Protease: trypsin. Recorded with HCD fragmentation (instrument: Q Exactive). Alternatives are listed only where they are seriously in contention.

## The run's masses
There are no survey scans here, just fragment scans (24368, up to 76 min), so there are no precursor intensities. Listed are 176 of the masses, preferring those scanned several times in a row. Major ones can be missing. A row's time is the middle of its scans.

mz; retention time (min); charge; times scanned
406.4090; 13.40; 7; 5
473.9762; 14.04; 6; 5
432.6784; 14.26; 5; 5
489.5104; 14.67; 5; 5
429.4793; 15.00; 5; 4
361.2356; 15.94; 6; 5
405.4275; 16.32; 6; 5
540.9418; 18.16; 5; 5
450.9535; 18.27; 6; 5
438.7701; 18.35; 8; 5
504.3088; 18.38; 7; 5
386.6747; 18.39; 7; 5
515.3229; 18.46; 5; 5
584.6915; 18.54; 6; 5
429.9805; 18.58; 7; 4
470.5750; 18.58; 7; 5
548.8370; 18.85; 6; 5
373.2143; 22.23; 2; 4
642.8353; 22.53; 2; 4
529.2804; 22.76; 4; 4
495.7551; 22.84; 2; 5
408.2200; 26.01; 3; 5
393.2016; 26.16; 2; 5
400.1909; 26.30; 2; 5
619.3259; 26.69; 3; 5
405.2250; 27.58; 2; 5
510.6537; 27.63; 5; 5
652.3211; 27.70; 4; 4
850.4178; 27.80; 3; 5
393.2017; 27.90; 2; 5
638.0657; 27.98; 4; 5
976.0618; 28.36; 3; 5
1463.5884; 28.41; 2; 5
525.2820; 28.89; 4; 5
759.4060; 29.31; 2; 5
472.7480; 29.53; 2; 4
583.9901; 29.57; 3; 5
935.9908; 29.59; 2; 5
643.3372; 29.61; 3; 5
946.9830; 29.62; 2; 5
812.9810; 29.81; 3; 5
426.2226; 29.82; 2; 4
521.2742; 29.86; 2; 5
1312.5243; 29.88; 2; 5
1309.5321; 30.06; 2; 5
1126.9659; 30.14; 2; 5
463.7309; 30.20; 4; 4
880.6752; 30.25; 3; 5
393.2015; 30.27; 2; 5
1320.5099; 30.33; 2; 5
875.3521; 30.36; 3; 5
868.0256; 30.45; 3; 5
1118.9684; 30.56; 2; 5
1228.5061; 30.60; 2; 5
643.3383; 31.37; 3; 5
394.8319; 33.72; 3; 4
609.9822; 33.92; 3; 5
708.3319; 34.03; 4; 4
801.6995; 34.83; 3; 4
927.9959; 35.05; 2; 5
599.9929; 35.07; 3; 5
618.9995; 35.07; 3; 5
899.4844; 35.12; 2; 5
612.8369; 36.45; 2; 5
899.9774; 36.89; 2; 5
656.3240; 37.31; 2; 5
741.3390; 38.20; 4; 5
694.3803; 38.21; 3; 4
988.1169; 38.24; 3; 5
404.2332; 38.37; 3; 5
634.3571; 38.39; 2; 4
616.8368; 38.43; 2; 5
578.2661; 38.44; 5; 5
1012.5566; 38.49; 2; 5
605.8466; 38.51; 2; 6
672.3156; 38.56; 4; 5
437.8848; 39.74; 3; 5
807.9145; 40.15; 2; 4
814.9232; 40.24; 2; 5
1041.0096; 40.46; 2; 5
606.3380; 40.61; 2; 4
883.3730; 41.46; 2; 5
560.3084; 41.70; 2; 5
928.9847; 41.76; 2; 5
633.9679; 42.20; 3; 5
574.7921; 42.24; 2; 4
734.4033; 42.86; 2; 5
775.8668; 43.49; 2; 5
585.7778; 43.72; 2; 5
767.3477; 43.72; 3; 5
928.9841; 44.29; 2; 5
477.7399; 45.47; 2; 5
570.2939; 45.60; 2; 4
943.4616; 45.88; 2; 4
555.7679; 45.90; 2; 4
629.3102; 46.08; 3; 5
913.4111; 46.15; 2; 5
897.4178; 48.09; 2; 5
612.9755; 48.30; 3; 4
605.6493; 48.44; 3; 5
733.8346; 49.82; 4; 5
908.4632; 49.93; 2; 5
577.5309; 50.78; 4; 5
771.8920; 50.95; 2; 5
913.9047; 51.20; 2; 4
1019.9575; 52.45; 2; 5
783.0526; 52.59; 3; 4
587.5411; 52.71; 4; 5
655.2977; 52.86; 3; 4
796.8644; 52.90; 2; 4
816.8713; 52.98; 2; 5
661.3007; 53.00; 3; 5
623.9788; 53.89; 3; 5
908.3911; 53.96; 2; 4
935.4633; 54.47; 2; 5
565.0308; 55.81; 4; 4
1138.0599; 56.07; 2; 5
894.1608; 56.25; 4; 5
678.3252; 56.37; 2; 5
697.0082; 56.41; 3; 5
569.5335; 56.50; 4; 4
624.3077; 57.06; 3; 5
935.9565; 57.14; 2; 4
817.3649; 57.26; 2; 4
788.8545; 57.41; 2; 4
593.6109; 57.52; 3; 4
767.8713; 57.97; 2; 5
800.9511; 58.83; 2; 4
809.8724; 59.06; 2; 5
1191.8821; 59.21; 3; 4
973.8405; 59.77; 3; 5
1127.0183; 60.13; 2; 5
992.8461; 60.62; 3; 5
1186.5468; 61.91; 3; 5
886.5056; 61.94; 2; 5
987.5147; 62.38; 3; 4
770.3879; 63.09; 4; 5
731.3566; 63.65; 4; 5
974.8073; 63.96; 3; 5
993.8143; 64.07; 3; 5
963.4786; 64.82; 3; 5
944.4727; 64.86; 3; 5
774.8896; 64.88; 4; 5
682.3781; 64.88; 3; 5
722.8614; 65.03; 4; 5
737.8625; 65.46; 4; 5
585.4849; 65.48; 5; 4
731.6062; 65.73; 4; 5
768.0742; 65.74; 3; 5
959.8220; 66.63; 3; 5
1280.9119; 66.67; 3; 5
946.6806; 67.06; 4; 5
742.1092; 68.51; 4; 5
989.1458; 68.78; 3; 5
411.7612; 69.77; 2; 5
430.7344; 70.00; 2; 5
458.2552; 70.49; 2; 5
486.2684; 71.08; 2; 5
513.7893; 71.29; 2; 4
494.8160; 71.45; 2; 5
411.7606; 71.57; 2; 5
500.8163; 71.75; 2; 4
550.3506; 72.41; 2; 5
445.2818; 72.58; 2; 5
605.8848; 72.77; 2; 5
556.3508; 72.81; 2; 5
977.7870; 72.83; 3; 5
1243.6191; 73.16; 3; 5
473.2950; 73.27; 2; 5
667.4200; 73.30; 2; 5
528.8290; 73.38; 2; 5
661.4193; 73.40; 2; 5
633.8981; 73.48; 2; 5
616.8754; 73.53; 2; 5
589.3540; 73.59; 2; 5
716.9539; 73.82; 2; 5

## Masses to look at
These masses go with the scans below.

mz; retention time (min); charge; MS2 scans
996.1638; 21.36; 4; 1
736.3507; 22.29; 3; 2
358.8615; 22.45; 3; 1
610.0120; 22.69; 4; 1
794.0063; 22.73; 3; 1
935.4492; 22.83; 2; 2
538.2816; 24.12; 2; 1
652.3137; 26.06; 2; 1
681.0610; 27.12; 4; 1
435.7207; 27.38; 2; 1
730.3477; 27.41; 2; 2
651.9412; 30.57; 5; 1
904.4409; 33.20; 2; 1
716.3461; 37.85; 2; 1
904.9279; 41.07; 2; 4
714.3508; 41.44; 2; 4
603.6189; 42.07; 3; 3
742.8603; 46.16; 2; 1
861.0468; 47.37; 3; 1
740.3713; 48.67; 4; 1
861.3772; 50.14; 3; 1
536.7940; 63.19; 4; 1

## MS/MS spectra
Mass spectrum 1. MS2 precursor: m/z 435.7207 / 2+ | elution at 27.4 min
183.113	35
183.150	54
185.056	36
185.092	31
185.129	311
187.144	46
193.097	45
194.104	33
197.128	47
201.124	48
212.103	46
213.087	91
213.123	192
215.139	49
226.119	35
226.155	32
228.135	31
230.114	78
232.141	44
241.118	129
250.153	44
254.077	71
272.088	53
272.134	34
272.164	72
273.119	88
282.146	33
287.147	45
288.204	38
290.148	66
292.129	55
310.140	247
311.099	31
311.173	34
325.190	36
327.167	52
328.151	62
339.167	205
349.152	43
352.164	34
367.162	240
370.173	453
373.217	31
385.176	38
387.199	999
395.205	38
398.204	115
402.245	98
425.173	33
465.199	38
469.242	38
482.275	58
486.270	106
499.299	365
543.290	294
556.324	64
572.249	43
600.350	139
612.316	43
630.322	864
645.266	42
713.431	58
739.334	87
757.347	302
Peak identities: 290.15 (y(2) +DR), 387.20 (y(3) +P), 486.27 (y(4) +V), 543.29 (y(5) +G), 630.32 (y(6) +S), 241.12 (b(2) +[+26.0157]-VD), 328.15 (b(3) +S), 385.18 (b(4) +G), 272.13 (y(2)-H2O), 273.12 (y(2)-NH3), 370.17 (y(3)-NH3), 469.24 (y(4)-NH3), 612.32 (y(6)-H2O), 310.14 (b(3)-H2O), 367.16 (b(4)-H2O), 213.12 (a(2)), 185.09 (internal-PD-CO), 197.13 (internal-VP), 213.09 (internal-PD)
Ranked matches:
- [+26.0157]-VDSGVPDR	90%

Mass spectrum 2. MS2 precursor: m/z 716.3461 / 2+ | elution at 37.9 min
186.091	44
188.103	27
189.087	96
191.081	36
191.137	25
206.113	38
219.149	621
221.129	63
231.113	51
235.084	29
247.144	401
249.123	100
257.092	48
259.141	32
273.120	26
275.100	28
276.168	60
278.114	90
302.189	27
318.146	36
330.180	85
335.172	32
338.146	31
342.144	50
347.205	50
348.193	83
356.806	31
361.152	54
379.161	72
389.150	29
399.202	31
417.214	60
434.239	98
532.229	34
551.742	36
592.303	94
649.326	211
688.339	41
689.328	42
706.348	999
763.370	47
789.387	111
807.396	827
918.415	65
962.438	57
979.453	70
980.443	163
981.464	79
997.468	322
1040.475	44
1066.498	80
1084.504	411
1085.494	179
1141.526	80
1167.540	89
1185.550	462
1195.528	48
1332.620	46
Peak identities: 276.17 (y(2) +TR), 347.21 (y(3) +A), 434.24 (y(4) +S), 592.30 (y(6) +GT), 649.33 (y(7) +G), 706.35 (y(8) +G), 807.40 (y(9) +T), 997.47 (y(10) +W[+3.9949]), 1084.50 (y(11) +S), 1185.55 (y(12) +T), 1332.62 (y(13) +F), 247.14 (b(2) +VF), 348.19 (b(3) +T), 1085.49 (b(11)), 259.14 (y(2)-NH3), 688.34 (y(8)-H2O), 689.33 (y(8)-NH3), 789.39 (y(9)-H2O), 979.45 (y(10)-H2O), 1066.50 (y(11)-H2O), 1167.54 (y(12)-H2O), 330.18 (b(3)-H2O), 417.21 (b(4)-H2O), 980.44 (b(10)-H2O), 219.15 (a(2)), 189.09 (internal-TS), 221.13 (internal-FT-CO), 231.11 (internal-FT-H2O), 249.12 (internal-FT), 273.12 (internal-TGGG), 278.11 (internal-SW[+3.9949]), 361.15 (internal-TSW[+3.9949]-H2O), 379.16 (internal-TSW[+3.9949])
Ranked matches:
- VFTSW[+3.9949]TGGGTSATR	90%

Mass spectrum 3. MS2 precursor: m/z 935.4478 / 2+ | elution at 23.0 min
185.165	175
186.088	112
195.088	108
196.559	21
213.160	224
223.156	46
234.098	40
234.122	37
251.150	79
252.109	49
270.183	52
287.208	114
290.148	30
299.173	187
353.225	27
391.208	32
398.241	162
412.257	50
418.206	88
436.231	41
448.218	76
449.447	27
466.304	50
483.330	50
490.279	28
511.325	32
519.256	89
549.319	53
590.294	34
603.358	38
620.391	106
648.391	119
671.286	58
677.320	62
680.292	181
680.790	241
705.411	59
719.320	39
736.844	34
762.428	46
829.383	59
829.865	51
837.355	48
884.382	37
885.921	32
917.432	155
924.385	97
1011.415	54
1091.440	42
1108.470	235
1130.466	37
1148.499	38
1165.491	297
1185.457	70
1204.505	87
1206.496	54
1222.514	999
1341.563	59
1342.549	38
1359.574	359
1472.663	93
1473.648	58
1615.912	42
Peak identities: 290.15 (y(2) +DR), 418.21 (y(4) +GA), 519.26 (y(5) +T), 590.29 (y(6) +A), 677.32 (y(7) +S), 837.36 (y(8) +C[+57.0215]), 924.39 (y(9) +S), 1011.42 (y(10) +S), 1108.47 (y(11) +P), 1165.49 (y(12) +G), 1222.51 (y(13) +G), 1359.57 (y(14) +H), 680.29 (y(14)²⁺), 1472.66 (y(15) +L), 736.84 (y(15)²⁺), 829.38 (y(17)²⁺ +GQ), 885.92 (y(18)²⁺ +L), 213.16 (b(2) +VL), 270.18 (b(3) +G), 398.24 (b(4) +Q), 511.33 (b(5) +L), 648.39 (b(6) +H), 705.41 (b(7) +G), 762.43 (b(8) +G), 1091.44 (y(11)-NH3), 1204.51 (y(13)-H2O), 1341.56 (y(14)-H2O), 1342.55 (y(14)-NH3), 671.29 (y(14)-H2O²⁺), 185.17 (a(2)), 483.33 (a(5)), 620.39 (a(6)), 186.09 (internal-GQ), 195.09 (internal-HG), 223.16 (internal-LH-CO), 251.15 (internal-LH), 252.11 (internal-HGG), 299.17 (internal-LGQ), 412.26 (internal-LGQL), 436.23 (internal-GQLH), 680.79 (y(14)²⁺ 13C)
Ranked matches:
- VLGQLHGGPSSC[+57.0215]SATGADR	99%

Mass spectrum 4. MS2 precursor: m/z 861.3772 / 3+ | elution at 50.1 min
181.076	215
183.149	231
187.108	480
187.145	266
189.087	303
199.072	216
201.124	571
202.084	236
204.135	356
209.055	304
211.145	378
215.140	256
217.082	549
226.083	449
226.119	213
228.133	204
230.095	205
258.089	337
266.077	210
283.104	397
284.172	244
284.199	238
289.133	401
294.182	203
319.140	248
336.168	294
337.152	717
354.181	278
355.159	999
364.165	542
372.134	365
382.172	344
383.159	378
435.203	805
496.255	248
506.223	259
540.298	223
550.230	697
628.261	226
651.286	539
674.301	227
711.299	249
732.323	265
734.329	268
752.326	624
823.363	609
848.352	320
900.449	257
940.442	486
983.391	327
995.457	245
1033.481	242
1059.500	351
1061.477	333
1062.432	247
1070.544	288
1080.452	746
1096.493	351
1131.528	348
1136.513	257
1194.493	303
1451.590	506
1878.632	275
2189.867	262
Peak identities: 204.14 (y(2) +GK), 364.17 (y(3) +C[+57.0215]), 435.20 (y(4) +A), 550.23 (y(5) +N[+0.9840]), 651.29 (y(6) +T), 752.33 (y(7) +T), 823.36 (y(8) +A), 983.39 (y(9) +C[+57.0215]), 1080.45 (y(10) +P), 1194.49 (y(11) +N), 1451.59 (y(13) +PC[+57.0215]), 284.20 (b(3) +GLL), 1131.53 (b(10)), 187.11 (y(2)-NH3), 1062.43 (y(10)-H2O), 372.13 (internal-PC[+57.0215]N)
Ranked matches:
- GLLDSEDC[+57.0215]KLPC[+57.0215]NPC[+57.0215]ATTN[+0.9840]AC[+57.0215]GK	99%

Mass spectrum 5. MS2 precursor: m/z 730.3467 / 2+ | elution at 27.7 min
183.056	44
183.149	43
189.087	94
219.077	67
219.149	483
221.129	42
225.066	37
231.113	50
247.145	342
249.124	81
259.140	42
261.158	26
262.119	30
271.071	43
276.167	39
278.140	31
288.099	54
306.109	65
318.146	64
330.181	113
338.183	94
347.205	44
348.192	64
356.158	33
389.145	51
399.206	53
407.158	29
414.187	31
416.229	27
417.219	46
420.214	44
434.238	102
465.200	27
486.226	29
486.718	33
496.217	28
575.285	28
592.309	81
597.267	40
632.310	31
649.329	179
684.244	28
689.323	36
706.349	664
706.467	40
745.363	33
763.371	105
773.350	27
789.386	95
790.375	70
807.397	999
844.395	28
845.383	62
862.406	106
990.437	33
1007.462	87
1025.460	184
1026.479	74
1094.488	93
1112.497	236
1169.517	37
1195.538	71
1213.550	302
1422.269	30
Compared with scan 2, the neutral mass is about 28.00 Da heavier. Shared peaks include that scan's b(3), y(2), y(3), y(4), y(6), y(7), y(8) and y(9). Shifted by that mass: scan 2's y(10) to 1025.46, y(11) to 1112.50, y(12) to 1213.55.
Peak identities: 276.17 (y(2) +TR), 347.21 (y(3) +A), 434.24 (y(4) +S), 592.31 (y(6) +GT), 649.33 (y(7) +G), 706.35 (y(8) +G), 807.40 (y(9) +T), 1025.46 (y(10) +W[+31.9898]), 1112.50 (y(11) +S), 1213.55 (y(12) +T), 247.15 (b(2) +VF), 348.19 (b(3) +T), 259.14 (y(2)-NH3), 416.23 (y(4)-H2O), 575.29 (y(6)-NH3), 632.31 (y(7)-NH3), 689.32 (y(8)-NH3), 789.39 (y(9)-H2O), 790.38 (y(9)-NH3), 1007.46 (y(10)-H2O), 1094.49 (y(11)-H2O), 1195.54 (y(12)-H2O), 330.18 (b(3)-H2O), 417.22 (b(4)-H2O), 219.15 (a(2)), 189.09 (internal-TS), 221.13 (internal-FT-CO), 231.11 (internal-FT-H2O), 249.12 (internal-FT), 288.10 (internal-SW[+31.9898]-H2O), 306.11 (internal-SW[+31.9898]), 389.15 (internal-TSW[+31.9898]-H2O), 407.16 (internal-TSW[+31.9898])
Ranked matches:
- VFTSW[+31.9898]TGGGTSATR	90%

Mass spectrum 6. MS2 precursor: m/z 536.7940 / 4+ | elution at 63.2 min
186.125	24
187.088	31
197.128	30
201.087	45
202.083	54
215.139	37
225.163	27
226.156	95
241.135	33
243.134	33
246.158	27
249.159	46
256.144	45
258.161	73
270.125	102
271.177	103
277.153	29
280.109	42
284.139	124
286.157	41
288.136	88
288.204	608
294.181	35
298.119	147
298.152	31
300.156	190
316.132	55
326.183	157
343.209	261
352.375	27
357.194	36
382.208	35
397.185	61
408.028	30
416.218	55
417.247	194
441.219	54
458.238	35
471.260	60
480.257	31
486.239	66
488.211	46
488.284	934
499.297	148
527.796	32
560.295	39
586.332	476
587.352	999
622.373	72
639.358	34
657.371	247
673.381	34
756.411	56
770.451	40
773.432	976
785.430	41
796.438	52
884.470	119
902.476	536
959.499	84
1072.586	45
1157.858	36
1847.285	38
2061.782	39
Peak identities: 246.16 (y(2) +AR), 343.21 (y(3) +P), 499.30 (y(5) +GV), 586.33 (y(6) +S), 657.37 (y(7) +A), 770.45 (y(8) +L), 796.44 (b(7)), 959.50 (b(8) +Y), 480.26 (b(8)²⁺), 1072.59 (b(9) +L), 326.18 (y(3)-NH3), 639.36 (y(7)-H2O), 382.21 (b(4)-H2O), 527.80 (b(9)-H2O²⁺)
Ranked matches:
- SSPKPWIYLTSNLASGVPAR	90%
Further peaks fit a co-eluting peptide: GLEWVAEIR (2+), giving 288.20 (y(2)), 300.16 (b(3)), 417.25 (y(3)), 486.24 (b(4)), 488.28 (y(4)), 587.35 (y(5)), 773.43 (y(6)), 902.48 (y(7))

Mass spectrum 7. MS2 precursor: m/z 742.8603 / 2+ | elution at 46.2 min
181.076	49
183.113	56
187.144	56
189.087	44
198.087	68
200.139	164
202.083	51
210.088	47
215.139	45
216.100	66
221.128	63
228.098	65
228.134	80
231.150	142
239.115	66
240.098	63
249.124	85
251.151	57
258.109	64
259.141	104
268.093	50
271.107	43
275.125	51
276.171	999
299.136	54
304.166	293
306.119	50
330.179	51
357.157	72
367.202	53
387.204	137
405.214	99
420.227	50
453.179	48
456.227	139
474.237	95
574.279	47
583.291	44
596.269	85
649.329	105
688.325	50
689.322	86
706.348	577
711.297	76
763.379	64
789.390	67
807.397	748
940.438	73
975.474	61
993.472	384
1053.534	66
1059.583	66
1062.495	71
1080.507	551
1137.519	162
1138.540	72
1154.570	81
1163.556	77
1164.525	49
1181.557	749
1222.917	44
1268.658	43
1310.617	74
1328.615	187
Against scan 5, the neutral mass is about 25.03 Da heavier. Shared peaks include that scan's y(7), y(8) and y(9).
Peak identities: 649.33 (y(7)), 706.35 (y(8) +G), 807.40 (y(9) +T), 993.47 (y(10) +W), 1080.51 (y(11) +S), 1181.56 (y(12) +T), 1328.62 (y(13) +F), 304.17 (b(2) +[+57.0215]-VF), 405.21 (b(3) +T), 259.14 (y(2)-NH3), 330.18 (y(3)-NH3), 689.32 (y(8)-NH3), 789.39 (y(9)-H2O), 975.47 (y(10)-H2O), 1062.50 (y(11)-H2O), 1163.56 (y(12)-H2O), 1164.53 (y(12)-NH3), 387.20 (b(3)-H2O), 474.24 (b(4)-H2O), 189.09 (internal-TS), 198.09 (internal-TGG-H2O), 216.10 (internal-TGG), 221.13 (internal-FT-CO), 249.12 (internal-FT)
Ranked matches:
- [+57.0215]-VFTSWTGGGTSATR	80%

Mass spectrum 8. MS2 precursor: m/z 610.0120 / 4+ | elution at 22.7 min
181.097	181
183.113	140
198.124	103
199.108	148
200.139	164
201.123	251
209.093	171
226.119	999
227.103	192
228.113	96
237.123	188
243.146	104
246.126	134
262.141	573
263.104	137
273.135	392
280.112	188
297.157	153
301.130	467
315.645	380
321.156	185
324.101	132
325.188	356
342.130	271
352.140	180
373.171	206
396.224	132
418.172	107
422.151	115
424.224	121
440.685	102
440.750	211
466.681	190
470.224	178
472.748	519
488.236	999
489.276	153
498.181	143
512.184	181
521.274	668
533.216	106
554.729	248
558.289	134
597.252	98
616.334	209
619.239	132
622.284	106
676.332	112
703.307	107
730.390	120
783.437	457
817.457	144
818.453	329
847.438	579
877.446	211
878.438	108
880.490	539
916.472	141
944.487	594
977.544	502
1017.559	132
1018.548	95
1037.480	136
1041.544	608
Peak identities: 262.14 (y(2) +DK), 488.24 (y(4) +PE), 616.33 (y(5) +K), 877.45 (y(7) +FN), 1037.48 (y(8) +C[+57.0215]), 301.13 (b(2) +HY), 703.31 (b(5) +C[+57.0215]GK[+57.0215]), 512.18 (b(7)²⁺ +C[+57.0215]C[+57.0215]), 373.17 (y(3)-H2O), 470.22 (y(4)-H2O), 273.14 (a(2)), 342.13 (internal-PED), 422.15 (internal-C[+57.0215]FN)
Ranked matches:
- HYC[+57.0215]GK[+57.0215]C[+57.0215]C[+57.0215]LTYC[+57.0215]FNKPEDK	70%

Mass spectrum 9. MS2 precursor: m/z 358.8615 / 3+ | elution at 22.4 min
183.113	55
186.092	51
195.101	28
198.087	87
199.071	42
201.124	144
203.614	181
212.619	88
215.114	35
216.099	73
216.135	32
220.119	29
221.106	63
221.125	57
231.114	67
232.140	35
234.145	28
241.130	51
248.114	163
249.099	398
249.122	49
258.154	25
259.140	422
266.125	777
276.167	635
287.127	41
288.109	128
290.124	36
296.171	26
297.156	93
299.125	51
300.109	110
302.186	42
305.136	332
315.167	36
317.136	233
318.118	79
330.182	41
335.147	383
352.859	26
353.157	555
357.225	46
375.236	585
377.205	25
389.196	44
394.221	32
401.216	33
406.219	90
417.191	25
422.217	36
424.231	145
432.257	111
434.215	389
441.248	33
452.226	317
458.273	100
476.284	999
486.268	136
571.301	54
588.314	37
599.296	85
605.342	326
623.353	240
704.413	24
Peak identities: 276.17 (y(2) +TR), 375.24 (y(3) +V), 476.28 (y(4) +T), 623.35 (y(5) +F), 266.13 (b(2) +HQ), 353.16 (b(3) +S), 452.23 (b(4) +V), 599.30 (b(5) +F), 258.15 (y(2)-H2O), 259.14 (y(2)-NH3), 357.23 (y(3)-H2O), 458.27 (y(4)-H2O), 605.34 (y(5)-H2O), 704.41 (y(6)-H2O), 248.11 (b(2)-H2O), 249.10 (b(2)-NH3), 335.15 (b(3)-H2O), 434.22 (b(4)-H2O), 424.23 (a(4)), 571.30 (a(5)), 352.86 (precursor-H2O³⁺), 183.11 (internal-TV-H2O), 198.09 (internal-QS-H2O), 201.12 (internal-TV), 216.10 (internal-QS), 231.11 (internal-FT-H2O), 249.12 (internal-FT), 297.16 (internal-QSV-H2O), 315.17 (internal-QSV)
Ranked matches:
- HQSVFTVTR	99%

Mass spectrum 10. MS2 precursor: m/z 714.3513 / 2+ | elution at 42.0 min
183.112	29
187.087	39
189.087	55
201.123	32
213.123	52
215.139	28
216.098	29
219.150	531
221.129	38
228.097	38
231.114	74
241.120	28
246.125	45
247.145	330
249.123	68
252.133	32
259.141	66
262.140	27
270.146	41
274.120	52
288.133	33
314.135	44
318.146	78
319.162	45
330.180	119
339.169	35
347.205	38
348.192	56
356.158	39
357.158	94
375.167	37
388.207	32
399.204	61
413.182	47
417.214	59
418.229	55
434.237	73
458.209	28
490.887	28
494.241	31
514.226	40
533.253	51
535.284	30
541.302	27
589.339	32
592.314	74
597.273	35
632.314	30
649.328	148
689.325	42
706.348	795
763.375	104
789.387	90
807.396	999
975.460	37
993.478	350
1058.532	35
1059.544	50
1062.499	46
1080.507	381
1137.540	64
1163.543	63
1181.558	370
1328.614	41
Against scan 2, the neutral mass is about 3.99 Da lighter. The peaks in common include scan 2's b(2), b(3), y(3), y(4), y(7), y(8) and y(9). Shifted by that mass: that scan's y(10) to 993.48, y(11) to 1080.51, y(12) to 1181.56, y(13) to 1328.61.
Peak identities: 347.21 (y(3) +ATR), 434.24 (y(4) +S), 535.28 (y(5) +T), 649.33 (y(7) +GG), 706.35 (y(8) +G), 807.40 (y(9) +T), 993.48 (y(10) +W), 1080.51 (y(11) +S), 1181.56 (y(12) +T), 1328.61 (y(13) +F), 247.15 (b(2) +VF), 348.19 (b(3) +T), 259.14 (y(2)-NH3), 689.33 (y(8)-NH3), 789.39 (y(9)-H2O), 975.46 (y(10)-H2O), 1062.50 (y(11)-H2O), 1163.54 (y(12)-H2O), 330.18 (b(3)-H2O), 417.21 (b(4)-H2O), 219.15 (a(2)), 189.09 (internal-TS), 216.10 (internal-TGG), 221.13 (internal-FT-CO), 231.11 (internal-FT-H2O), 246.13 (internal-SW-CO), 249.12 (internal-FT), 274.12 (internal-SW), 288.13 (internal-WT), 357.16 (internal-TSW-H2O), 375.17 (internal-TSW)
Ranked matches:
- VFTSWTGGGTSATR	99%

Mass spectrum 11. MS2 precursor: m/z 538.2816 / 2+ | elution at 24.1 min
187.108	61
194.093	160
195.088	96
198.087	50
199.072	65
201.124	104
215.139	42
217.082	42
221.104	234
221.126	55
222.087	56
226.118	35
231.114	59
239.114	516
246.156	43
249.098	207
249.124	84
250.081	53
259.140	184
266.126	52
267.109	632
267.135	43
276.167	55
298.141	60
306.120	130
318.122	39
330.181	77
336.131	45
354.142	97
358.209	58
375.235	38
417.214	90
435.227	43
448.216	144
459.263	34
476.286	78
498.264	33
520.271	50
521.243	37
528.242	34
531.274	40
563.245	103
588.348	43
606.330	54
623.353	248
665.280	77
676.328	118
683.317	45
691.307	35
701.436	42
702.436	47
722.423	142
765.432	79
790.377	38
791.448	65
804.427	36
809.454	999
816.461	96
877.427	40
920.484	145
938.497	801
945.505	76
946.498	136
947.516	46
Against scan 9, the neutral mass is about 0.99 Da heavier. The peaks in common include that scan's y(2), y(3), y(4) and y(5). Shifted by that mass: that scan's b(2) to 267.11, b(3) to 354.14.
Peak identities: 276.17 (y(2) +TR), 375.24 (y(3) +V), 476.29 (y(4) +T), 623.35 (y(5) +F), 722.42 (y(6) +V), 809.45 (y(7) +S), 938.50 (y(8) +Q[+0.9840]), 267.11 (b(2) +HQ[+0.9840]), 354.14 (b(3) +S), 259.14 (y(2)-NH3), 358.21 (y(3)-NH3), 606.33 (y(5)-NH3), 791.45 (y(7)-H2O), 920.48 (y(8)-H2O), 249.10 (b(2)-H2O), 250.08 (b(2)-NH3), 336.13 (b(3)-H2O), 683.32 (b(6)-H2O), 239.11 (a(2)), 187.11 (internal-SV), 199.07 (internal-Q[+0.9840]S-H2O), 201.12 (internal-TV), 217.08 (internal-Q[+0.9840]S), 231.11 (internal-FT-H2O), 249.12 (internal-FT), 435.23 (internal-SVFT)
Ranked matches:
- HQ[+0.9840]SVFTVTR	99%

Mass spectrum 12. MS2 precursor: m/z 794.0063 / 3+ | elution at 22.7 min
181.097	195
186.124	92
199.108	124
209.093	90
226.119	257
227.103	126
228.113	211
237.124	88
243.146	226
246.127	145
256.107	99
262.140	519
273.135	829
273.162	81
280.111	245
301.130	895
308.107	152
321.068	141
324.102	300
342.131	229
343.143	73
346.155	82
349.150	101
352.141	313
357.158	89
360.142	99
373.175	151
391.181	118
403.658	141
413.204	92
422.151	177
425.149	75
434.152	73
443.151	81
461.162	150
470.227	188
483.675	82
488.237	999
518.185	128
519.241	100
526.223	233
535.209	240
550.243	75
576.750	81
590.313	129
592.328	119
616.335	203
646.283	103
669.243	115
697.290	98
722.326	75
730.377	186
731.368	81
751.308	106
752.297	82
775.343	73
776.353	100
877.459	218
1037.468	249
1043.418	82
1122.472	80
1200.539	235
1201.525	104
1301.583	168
Peak identities: 262.14 (y(2) +DK), 391.18 (y(3) +E), 488.24 (y(4) +P), 616.34 (y(5) +K), 730.38 (y(6) +N), 877.46 (y(7) +F), 1037.47 (y(8) +C[+57.0215]), 519.24 (y(8)²⁺), 1200.54 (y(9) +Y), 1301.58 (y(10) +T), 301.13 (b(2) +HY), 461.16 (b(3) +C[+57.0215]), 518.19 (b(4) +G), 646.28 (b(5) +K), 403.66 (b(6)²⁺ +C[+57.0215]), 483.68 (b(7)²⁺ +C[+57.0215]), 752.30 (b(11)²⁺), 373.18 (y(3)-H2O), 470.23 (y(4)-H2O), 443.15 (b(3)-H2O), 273.14 (a(2)), 186.12 (internal-GK), 199.11 (internal-PE-CO), 209.09 (internal-PE-H2O), 227.10 (internal-PE), 243.15 (internal-NK), 280.11 (internal-C[+57.0215]F-CO), 308.11 (internal-C[+57.0215]F), 321.07 (internal-C[+57.0215]C[+57.0215]), 324.10 (internal-YC[+57.0215]), 342.13 (internal-PED), 346.16 (internal-C[+57.0215]GK), 422.15 (internal-C[+57.0215]FN), 425.15 (internal-TYC[+57.0215]), 434.15 (internal-C[+57.0215]C[+57.0215]L), 550.24 (internal-C[+57.0215]FNK)
Ranked matches:
- HYC[+57.0215]GKC[+57.0215]C[+57.0215]LTYC[+57.0215]FNKPEDK	99%

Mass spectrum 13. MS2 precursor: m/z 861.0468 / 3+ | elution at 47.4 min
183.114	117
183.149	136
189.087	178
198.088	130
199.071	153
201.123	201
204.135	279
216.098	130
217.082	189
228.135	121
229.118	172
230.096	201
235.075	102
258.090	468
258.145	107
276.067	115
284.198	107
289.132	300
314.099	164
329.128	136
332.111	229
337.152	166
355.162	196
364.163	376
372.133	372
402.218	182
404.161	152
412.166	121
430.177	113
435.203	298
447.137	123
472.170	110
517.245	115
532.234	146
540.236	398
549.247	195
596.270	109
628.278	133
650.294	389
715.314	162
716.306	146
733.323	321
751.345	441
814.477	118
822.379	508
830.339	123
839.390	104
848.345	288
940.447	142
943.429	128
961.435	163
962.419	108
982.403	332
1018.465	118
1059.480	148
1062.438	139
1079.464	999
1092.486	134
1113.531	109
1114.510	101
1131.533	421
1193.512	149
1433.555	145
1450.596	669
Against scan 4, the neutral mass is about 0.99 Da lighter. Shared peaks include that scan's b(3), b(10), y(2), y(3) and y(4). Shifted by that mass: scan 4's y(5) to 549.25, y(6) to 650.29, y(7) to 751.35, y(8) to 822.38, y(9) to 982.40.
Peak identities: 204.14 (y(2) +GK), 364.16 (y(3) +C[+57.0215]), 435.20 (y(4) +A), 549.25 (y(5) +N), 650.29 (y(6) +T), 751.35 (y(7) +T), 822.38 (y(8) +A), 982.40 (y(9) +C[+57.0215]), 1079.46 (y(10) +P), 540.24 (y(10)²⁺), 1193.51 (y(11) +N), 1450.60 (y(13) +PC[+57.0215]), 284.20 (b(3) +GLL), 1131.53 (b(10)), 1062.44 (y(10)-NH3), 1433.56 (y(13)-NH3), 1113.53 (b(10)-H2O), 1114.51 (b(10)-NH3), 189.09 (internal-SE-CO), 198.09 (internal-TN-H2O), 199.07 (internal-SE-H2O), 201.12 (internal-LD-CO), 216.10 (internal-TN), 217.08 (internal-SE), 229.12 (internal-LD), 230.10 (internal-PC[+57.0215]-CO), 258.09 (internal-PC[+57.0215]), 276.07 (internal-DC[+57.0215]), 289.13 (internal-C[+57.0215]K), 314.10 (internal-DSE-H2O), 329.13 (internal-PC[+57.0215]A), 332.11 (internal-DSE), 372.13 (internal-PC[+57.0215]N), 402.22 (internal-C[+57.0215]KL), 404.16 (internal-DC[+57.0215]K), 430.18 (internal-PC[+57.0215]AT), 447.14 (internal-DSED), 517.25 (internal-DC[+57.0215]KL)
Ranked matches:
- GLLDSEDC[+57.0215]KLPC[+57.0215]NPC[+57.0215]ATTNAC[+57.0215]GK	99%

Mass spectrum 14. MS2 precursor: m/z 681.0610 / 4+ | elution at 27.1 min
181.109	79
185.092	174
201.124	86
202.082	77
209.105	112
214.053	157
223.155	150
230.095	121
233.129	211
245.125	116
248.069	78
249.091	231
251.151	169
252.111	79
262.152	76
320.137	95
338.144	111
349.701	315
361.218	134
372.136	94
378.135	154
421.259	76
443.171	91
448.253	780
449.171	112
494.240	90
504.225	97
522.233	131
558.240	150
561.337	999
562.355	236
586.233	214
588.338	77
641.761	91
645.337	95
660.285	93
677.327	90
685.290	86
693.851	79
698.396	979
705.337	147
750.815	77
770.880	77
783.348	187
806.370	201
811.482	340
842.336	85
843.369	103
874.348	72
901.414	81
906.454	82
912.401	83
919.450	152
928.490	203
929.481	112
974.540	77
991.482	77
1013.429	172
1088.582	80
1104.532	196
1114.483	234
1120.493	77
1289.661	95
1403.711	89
Peak identities: 262.15 (y(2) +SR), 361.22 (y(3) +V), 448.25 (y(4) +S), 561.34 (y(5) +L), 698.40 (y(6) +H), 349.70 (y(6)²⁺), 811.48 (y(7) +L), 974.54 (y(8) +Y), 1088.58 (y(9) +N), 1289.66 (y(11) +SN), 645.34 (y(11)²⁺), 1403.71 (y(12) +N), 770.88 (y(13)²⁺ +H), 249.09 (b(2) +TM[+15.9949]), 378.14 (b(3) +E), 449.17 (b(4) +A), 586.23 (b(5) +H), 874.35 (b(15)²⁺), 245.13 (y(2)-NH3), 693.85 (y(12)-NH3²⁺), 185.09 (b(2)-CH4SO), 522.23 (b(5)-CH4SO), 181.11 (internal-AH-CO), 201.12 (internal-LS), 202.08 (internal-NS), 209.11 (internal-AH), 223.16 (internal-LH-CO), 251.15 (internal-LH), 252.11 (internal-HN), 320.14 (internal-EAH-H2O), 338.14 (internal-EAH)
Ranked matches:
- TM[+15.9949]EAHPYSTM[+15.9949]HNSNNYLHLSVSR	99%

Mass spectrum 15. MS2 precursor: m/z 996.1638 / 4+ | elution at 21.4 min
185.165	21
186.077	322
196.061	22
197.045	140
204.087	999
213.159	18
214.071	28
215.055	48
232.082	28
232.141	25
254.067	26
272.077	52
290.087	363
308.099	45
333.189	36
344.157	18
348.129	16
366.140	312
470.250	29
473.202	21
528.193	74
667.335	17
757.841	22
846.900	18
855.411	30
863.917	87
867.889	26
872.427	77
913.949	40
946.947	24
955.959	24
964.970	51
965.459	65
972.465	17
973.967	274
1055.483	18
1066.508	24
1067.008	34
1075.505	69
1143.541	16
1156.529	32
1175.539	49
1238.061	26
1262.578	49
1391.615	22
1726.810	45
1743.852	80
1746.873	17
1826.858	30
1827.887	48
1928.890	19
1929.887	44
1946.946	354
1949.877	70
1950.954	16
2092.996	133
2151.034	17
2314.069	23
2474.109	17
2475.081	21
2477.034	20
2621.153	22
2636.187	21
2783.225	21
Peak identities: 232.14 (y(2) +GR), 333.19 (y(3) +T), 470.25 (y(4) +H), 972.47 (y(8)), 213.16 (b(2) +VL), 757.84 (y(13)-NH3²⁺), 1143.54 (b(10)-NH3), 185.17 (a(2)), 186.08 (oxonium HexNAc-H2O), 204.09 (oxonium HexNAc), 290.09 (oxonium NeuGc-H2O), 308.10 (oxonium NeuGc), 366.14 (oxonium HexHexNAc), 528.19 (oxonium Hex2HexNAc), 872.43 (Y0²⁺), 973.97 (Y1²⁺), 1075.51 (Y2²⁺), 1156.53 (Y3²⁺), 1743.85 (Y0), 2093.00 (Y1+Fuc), 2474.11 (Y4), 344.16 (internal-TNQ), 473.20 (internal-TNQE)
Ranked matches:
- VLTNQESPYQN[+2237.7827]HTGR	90%

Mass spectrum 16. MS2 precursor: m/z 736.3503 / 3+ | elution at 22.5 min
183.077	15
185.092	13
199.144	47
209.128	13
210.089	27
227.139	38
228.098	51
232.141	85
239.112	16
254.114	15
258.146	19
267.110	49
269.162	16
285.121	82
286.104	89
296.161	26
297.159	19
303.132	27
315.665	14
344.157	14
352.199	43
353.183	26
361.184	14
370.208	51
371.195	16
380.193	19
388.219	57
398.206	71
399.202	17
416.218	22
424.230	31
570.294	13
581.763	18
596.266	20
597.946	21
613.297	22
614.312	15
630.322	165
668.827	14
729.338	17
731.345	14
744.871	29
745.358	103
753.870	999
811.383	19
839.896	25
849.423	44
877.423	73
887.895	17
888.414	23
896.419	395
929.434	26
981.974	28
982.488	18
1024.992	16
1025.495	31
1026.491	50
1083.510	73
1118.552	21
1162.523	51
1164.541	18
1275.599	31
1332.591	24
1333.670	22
Peak identities: 232.14 (y(2) +GR), 361.18 (y(3) +E), 630.32 (y(6) +P[+15.9949]GV), 315.67 (y(6)²⁺), 929.43 (y(9) +P[+15.9949]GE), 1026.49 (y(10) +P), 1083.51 (y(11) +G), 753.87 (y(15)²⁺), 811.38 (y(16)²⁺ +D), 839.90 (y(17)²⁺ +G), 896.42 (y(18)²⁺ +P[+15.9949]), 1024.99 (y(21)²⁺ +SGL), 303.13 (b(4)), 416.22 (b(5) +L), 344.16 (y(3)-NH3), 613.30 (y(6)-NH3), 744.87 (y(15)-H2O²⁺), 745.36 (y(15)-NH3²⁺), 228.10 (b(3)-H2O), 285.12 (b(4)-H2O), 398.21 (b(5)-H2O), 1164.54 (b(13)-NH3), 388.22 (a(5)), 199.14 (internal-LP[+15.9949]-CO), 227.14 (internal-LP[+15.9949]), 258.15 (internal-SGL), 286.10 (internal-P[+15.9949]GD), 371.20 (internal-SGLP[+15.9949]), 424.23 (internal-P[+15.9949]GPR), 1025.50 (y(21)²⁺ 13C)
Ranked matches:
- GTSGLP[+15.9949]GDP[+15.9949]GPRGPP[+15.9949]GEP[+15.9949]GVEGR	75%

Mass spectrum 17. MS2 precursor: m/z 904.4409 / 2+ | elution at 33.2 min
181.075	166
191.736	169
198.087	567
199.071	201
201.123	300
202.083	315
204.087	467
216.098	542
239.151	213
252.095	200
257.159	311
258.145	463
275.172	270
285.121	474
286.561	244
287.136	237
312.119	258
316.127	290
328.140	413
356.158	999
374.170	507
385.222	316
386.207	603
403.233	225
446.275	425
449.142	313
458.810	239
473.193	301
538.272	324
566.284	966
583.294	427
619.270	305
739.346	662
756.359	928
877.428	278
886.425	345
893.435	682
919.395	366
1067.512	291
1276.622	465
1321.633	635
Peak identities: 275.17 (y(2) +QK), 403.23 (y(3) +Q), 566.28 (y(4) +Y), 756.36 (y(5) +W[+3.9949]), 893.44 (y(6) +H), 1321.63 (y(10)), 287.14 (b(3) +ASQ), 374.17 (b(4) +S), 257.16 (y(2)-H2O), 258.15 (y(2)-NH3), 385.22 (y(3)-H2O), 386.21 (y(3)-NH3), 739.35 (y(5)-NH3), 356.16 (b(4)-H2O), 198.09 (internal-SQ-H2O), 201.12 (internal-SI), 202.08 (internal-SN), 216.10 (internal-SQ), 316.13 (internal-SNN), 328.14 (internal-HW[+3.9949])
Ranked matches:
- ASQSISNNLHW[+3.9949]YQQK	90%

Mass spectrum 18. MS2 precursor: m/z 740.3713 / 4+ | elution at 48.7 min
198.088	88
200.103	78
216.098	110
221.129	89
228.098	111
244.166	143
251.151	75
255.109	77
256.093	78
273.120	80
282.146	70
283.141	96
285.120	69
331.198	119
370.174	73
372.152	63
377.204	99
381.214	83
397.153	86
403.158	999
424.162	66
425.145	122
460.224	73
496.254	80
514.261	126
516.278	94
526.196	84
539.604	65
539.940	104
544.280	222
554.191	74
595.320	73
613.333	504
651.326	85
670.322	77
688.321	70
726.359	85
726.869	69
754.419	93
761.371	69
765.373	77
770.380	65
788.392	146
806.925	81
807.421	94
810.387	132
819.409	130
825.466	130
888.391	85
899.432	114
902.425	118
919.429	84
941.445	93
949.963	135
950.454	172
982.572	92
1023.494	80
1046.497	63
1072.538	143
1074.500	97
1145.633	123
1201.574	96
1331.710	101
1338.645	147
Peak identities: 244.17 (y(2) +PK), 331.20 (y(3) +S), 516.28 (y(5) +GQ), 613.33 (y(6) +P), 982.57 (y(9) +LQK), 1145.63 (y(10) +Y), 1331.71 (y(11) +W), 221.13 (y(4)-H2O²⁺), 595.32 (y(6)-H2O), 285.12 (b(3)-H2O), 372.15 (b(4)-H2O), 255.11 (internal-GNT-H2O), 273.12 (internal-GNT), 283.14 (internal-PGQ), 370.17 (internal-PGQS)
Ranked matches:
- SSQSLVHSN[+0.9840]GNTYLHWYLQKPGQSPK as its M+1 isotope	80%
- SSQSLVHSNGN[+0.9840]TYLHWYLQKPGQSPK as its M+1 isotope	5%

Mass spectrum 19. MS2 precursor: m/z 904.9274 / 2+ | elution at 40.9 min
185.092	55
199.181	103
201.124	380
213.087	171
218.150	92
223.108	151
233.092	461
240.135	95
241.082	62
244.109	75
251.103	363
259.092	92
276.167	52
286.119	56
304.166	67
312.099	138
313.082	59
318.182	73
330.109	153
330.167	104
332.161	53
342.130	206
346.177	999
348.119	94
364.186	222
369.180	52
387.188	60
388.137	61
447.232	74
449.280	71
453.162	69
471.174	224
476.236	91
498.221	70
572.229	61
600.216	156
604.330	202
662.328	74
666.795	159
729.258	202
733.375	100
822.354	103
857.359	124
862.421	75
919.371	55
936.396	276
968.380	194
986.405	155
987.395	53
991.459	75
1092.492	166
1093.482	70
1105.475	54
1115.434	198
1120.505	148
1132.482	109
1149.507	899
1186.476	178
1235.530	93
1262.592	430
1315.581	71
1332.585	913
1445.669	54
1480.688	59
Peak identities: 218.15 (y(2) +AK), 476.24 (y(4) +EE), 604.33 (y(5) +K), 733.38 (y(6) +E), 862.42 (y(7) +E), 991.46 (y(8) +E), 1120.51 (y(9) +E), 1235.53 (y(10) +D), 1332.59 (y(11) +P), 666.80 (y(11)²⁺), 1445.67 (y(12) +I), 251.10 (b(2) +YS), 364.19 (b(3) +L), 201.12 (y(2)-NH3), 330.17 (y(3)-NH3), 233.09 (b(2)-H2O), 346.18 (b(3)-H2O), 223.11 (a(2)), 185.09 (internal-PD-CO), 213.09 (internal-PD), 241.08 (internal-EE-H2O), 259.09 (internal-EE), 342.13 (internal-PDE), 369.18 (internal-EEK-H2O), 387.19 (internal-EEK), 388.14 (internal-EEE), 471.17 (internal-PDEE), 600.22 (internal-PDEEE), 729.26 (internal-PDEEEE)
Ranked matches:
- YSLIPDEEEEKEEAK	99%

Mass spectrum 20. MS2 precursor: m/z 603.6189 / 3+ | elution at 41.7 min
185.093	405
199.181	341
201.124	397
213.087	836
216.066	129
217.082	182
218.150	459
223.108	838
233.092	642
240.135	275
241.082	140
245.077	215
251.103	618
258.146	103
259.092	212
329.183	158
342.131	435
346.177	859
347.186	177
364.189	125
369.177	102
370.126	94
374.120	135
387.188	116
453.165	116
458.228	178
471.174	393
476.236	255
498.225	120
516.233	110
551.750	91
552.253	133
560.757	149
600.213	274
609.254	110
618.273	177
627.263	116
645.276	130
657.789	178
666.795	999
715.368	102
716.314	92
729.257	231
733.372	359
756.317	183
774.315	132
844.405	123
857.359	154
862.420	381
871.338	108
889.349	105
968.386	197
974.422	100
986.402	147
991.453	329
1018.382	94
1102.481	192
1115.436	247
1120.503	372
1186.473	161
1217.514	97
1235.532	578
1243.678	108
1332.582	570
Same neutral mass as scan 19, at another charge. Recurring here: scan 19's y(4), y(6), y(7), y(8), y(9), y(10), y(11) and y(11)²⁺.
Peak identities: 218.15 (y(2) +AK), 476.24 (y(4) +EE), 733.37 (y(6) +EK), 862.42 (y(7) +E), 991.45 (y(8) +E), 1120.50 (y(9) +E), 560.76 (y(9)²⁺), 1235.53 (y(10) +D), 618.27 (y(10)²⁺), 1332.58 (y(11) +P), 666.80 (y(11)²⁺), 251.10 (b(2) +YS), 364.19 (b(3) +L), 201.12 (y(2)-NH3), 329.18 (y(3)-H2O), 458.23 (y(4)-H2O), 715.37 (y(6)-H2O), 844.41 (y(7)-H2O), 974.42 (y(8)-NH3), 1102.48 (y(9)-H2O), 551.75 (y(9)-H2O²⁺), 1217.51 (y(10)-H2O), 609.25 (y(10)-H2O²⁺), 657.79 (y(11)-H2O²⁺), 233.09 (b(2)-H2O), 346.18 (b(3)-H2O), 223.11 (a(2)), 185.09 (internal-PD-CO), 213.09 (internal-PD), 217.08 (internal-DE-CO), 240.14 (internal-EK-H2O), 241.08 (internal-EE-H2O), 245.08 (internal-DE), 258.15 (internal-EK), 259.09 (internal-EE), 342.13 (internal-PDE), 369.18 (internal-EEK-H2O), 374.12 (internal-DEE), 387.19 (internal-EEK), 471.17 (internal-PDEE), 516.23 (internal-EEEK), 600.21 (internal-PDEEE), 729.26 (internal-PDEEEE)
Ranked matches:
- YSLIPDEEEEKEEAK	99%

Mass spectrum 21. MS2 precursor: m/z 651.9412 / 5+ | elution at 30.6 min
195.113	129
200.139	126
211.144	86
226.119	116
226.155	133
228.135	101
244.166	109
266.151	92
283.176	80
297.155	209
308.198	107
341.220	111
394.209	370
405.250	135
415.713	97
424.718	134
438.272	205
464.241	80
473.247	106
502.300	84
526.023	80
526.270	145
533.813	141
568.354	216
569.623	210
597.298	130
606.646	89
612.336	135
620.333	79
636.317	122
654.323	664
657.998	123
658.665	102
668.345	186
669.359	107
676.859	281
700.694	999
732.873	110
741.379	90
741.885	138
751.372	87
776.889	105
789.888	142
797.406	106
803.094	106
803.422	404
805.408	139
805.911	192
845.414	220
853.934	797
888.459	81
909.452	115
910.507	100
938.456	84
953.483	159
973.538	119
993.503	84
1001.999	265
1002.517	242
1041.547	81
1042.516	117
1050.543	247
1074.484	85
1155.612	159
Peak identities: 244.17 (y(2) +PK), 568.35 (y(5) +RPA), 910.51 (y(9)), 533.81 (y(10)²⁺ +R), 676.86 (y(14)²⁺), 741.38 (y(15)²⁺ +E), 776.89 (y(16)²⁺ +A), 805.41 (y(17)²⁺ +G), 853.93 (y(18)²⁺ +P), 569.62 (y(18)³⁺), 953.48 (y(20)²⁺ +AQ), 1002.00 (y(21)²⁺ +P), 668.35 (y(21)³⁺), 1050.54 (y(22)²⁺ +P), 700.69 (y(22)³⁺), 803.09 (y(25)³⁺ +PPL), 283.18 (b(3) +GPK), 526.27 (b(6) +GEG), 597.30 (b(7) +A), 654.32 (b(8) +G), 751.37 (b(9) +P), 424.72 (b(10)²⁺ +P), 473.25 (b(11)²⁺ +P), 1042.52 (b(12) +P), 1155.61 (b(13) +L), 226.16 (y(2)-H2O), 732.87 (y(15)-NH3²⁺), 845.41 (y(18)-NH3²⁺), 909.45 (y(19)-NH3²⁺), 993.50 (y(21)-NH3²⁺), 1041.55 (y(22)-H2O²⁺), 266.15 (b(3)-NH3), 226.12 (b(5)-H2O²⁺), 636.32 (b(8)-H2O), 415.71 (b(10)-H2O²⁺), 464.24 (b(11)-H2O²⁺), 195.11 (internal-PP), 211.14 (internal-PL), 228.14 (internal-GLG), 297.16 (internal-PAQ), 308.20 (internal-PPL), 394.21 (internal-PPAQ), 405.25 (internal-PPPL), 502.30 (internal-PPPPL), 741.89 (y(15)²⁺ 13C), 803.42 (y(25)³⁺ 13C), 805.91 (y(17)²⁺ 13C)
Ranked matches:
- GPKGEGAGPPPPLPPAQPGAEGGGDRGLGDRPAPK as its M+1 isotope	99%

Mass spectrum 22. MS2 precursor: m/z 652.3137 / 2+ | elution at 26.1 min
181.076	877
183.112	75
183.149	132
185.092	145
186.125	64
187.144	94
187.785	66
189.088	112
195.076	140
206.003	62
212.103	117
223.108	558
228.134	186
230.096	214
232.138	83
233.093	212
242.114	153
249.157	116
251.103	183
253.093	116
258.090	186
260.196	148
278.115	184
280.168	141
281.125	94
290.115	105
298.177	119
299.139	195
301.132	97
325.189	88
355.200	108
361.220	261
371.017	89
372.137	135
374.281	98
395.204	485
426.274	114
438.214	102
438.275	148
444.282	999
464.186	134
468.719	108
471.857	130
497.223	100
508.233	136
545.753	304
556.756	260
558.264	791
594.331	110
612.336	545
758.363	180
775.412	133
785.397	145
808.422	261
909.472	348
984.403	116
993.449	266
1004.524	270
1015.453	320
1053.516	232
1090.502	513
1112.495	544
Peak identities: 260.20 (y(2) +LK), 444.28 (y(4) +PS), 808.42 (y(7) +SYN), 909.47 (y(8) +T), 1053.52 (y(10) +GS), 251.10 (b(2) +YS), 426.27 (y(4)-H2O), 233.09 (b(2)-H2O), 290.12 (b(3)-H2O), 223.11 (a(2)), 280.17 (internal-PSL-H2O), 298.18 (internal-PSL)
Ranked matches:
- YSGSTSYNPSLK	85%

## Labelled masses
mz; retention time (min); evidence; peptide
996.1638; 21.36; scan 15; VLTNQESPYQN[+2237.7827]HTGR
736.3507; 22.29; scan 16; GTSGLP[+15.9949]GDP[+15.9949]GPRGPP[+15.9949]GEP[+15.9949]GVEGR (uncertain)
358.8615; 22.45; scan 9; HQSVFTVTR
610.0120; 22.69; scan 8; HYC[+57.0215]GK[+57.0215]C[+57.0215]C[+57.0215]LTYC[+57.0215]FNKPEDK (uncertain)
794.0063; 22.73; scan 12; HYC[+57.0215]GKC[+57.0215]C[+57.0215]LTYC[+57.0215]FNKPEDK
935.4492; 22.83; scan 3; VLGQLHGGPSSC[+57.0215]SATGADR
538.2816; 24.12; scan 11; HQ[+0.9840]SVFTVTR
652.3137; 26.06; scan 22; YSGSTSYNPSLK
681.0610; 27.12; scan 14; TM[+15.9949]EAHPYSTM[+15.9949]HNSNNYLHLSVSR
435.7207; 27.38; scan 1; [+26.0157]-VDSGVPDR
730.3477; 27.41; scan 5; VFTSW[+31.9898]TGGGTSATR
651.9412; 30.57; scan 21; GPKGEGAGPPPPLPPAQPGAEGGGDRGLGDRPAPK as its M+1 isotope
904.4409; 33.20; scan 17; ASQSISNNLHW[+3.9949]YQQK
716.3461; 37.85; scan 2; VFTSW[+3.9949]TGGGTSATR
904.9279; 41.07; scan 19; YSLIPDEEEEKEEAK
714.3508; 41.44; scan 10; VFTSWTGGGTSATR
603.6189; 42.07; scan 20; YSLIPDEEEEKEEAK
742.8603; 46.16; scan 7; [+57.0215]-VFTSWTGGGTSATR (uncertain)
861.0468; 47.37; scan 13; GLLDSEDC[+57.0215]KLPC[+57.0215]NPC[+57.0215]ATTNAC[+57.0215]GK
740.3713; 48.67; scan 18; SSQSLVHSN[+0.9840]GNTYLHWYLQKPGQSPK as its M+1 isotope (uncertain)
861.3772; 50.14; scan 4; GLLDSEDC[+57.0215]KLPC[+57.0215]NPC[+57.0215]ATTN[+0.9840]AC[+57.0215]GK
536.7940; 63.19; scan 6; SSPKPWIYLTSNLASGVPAR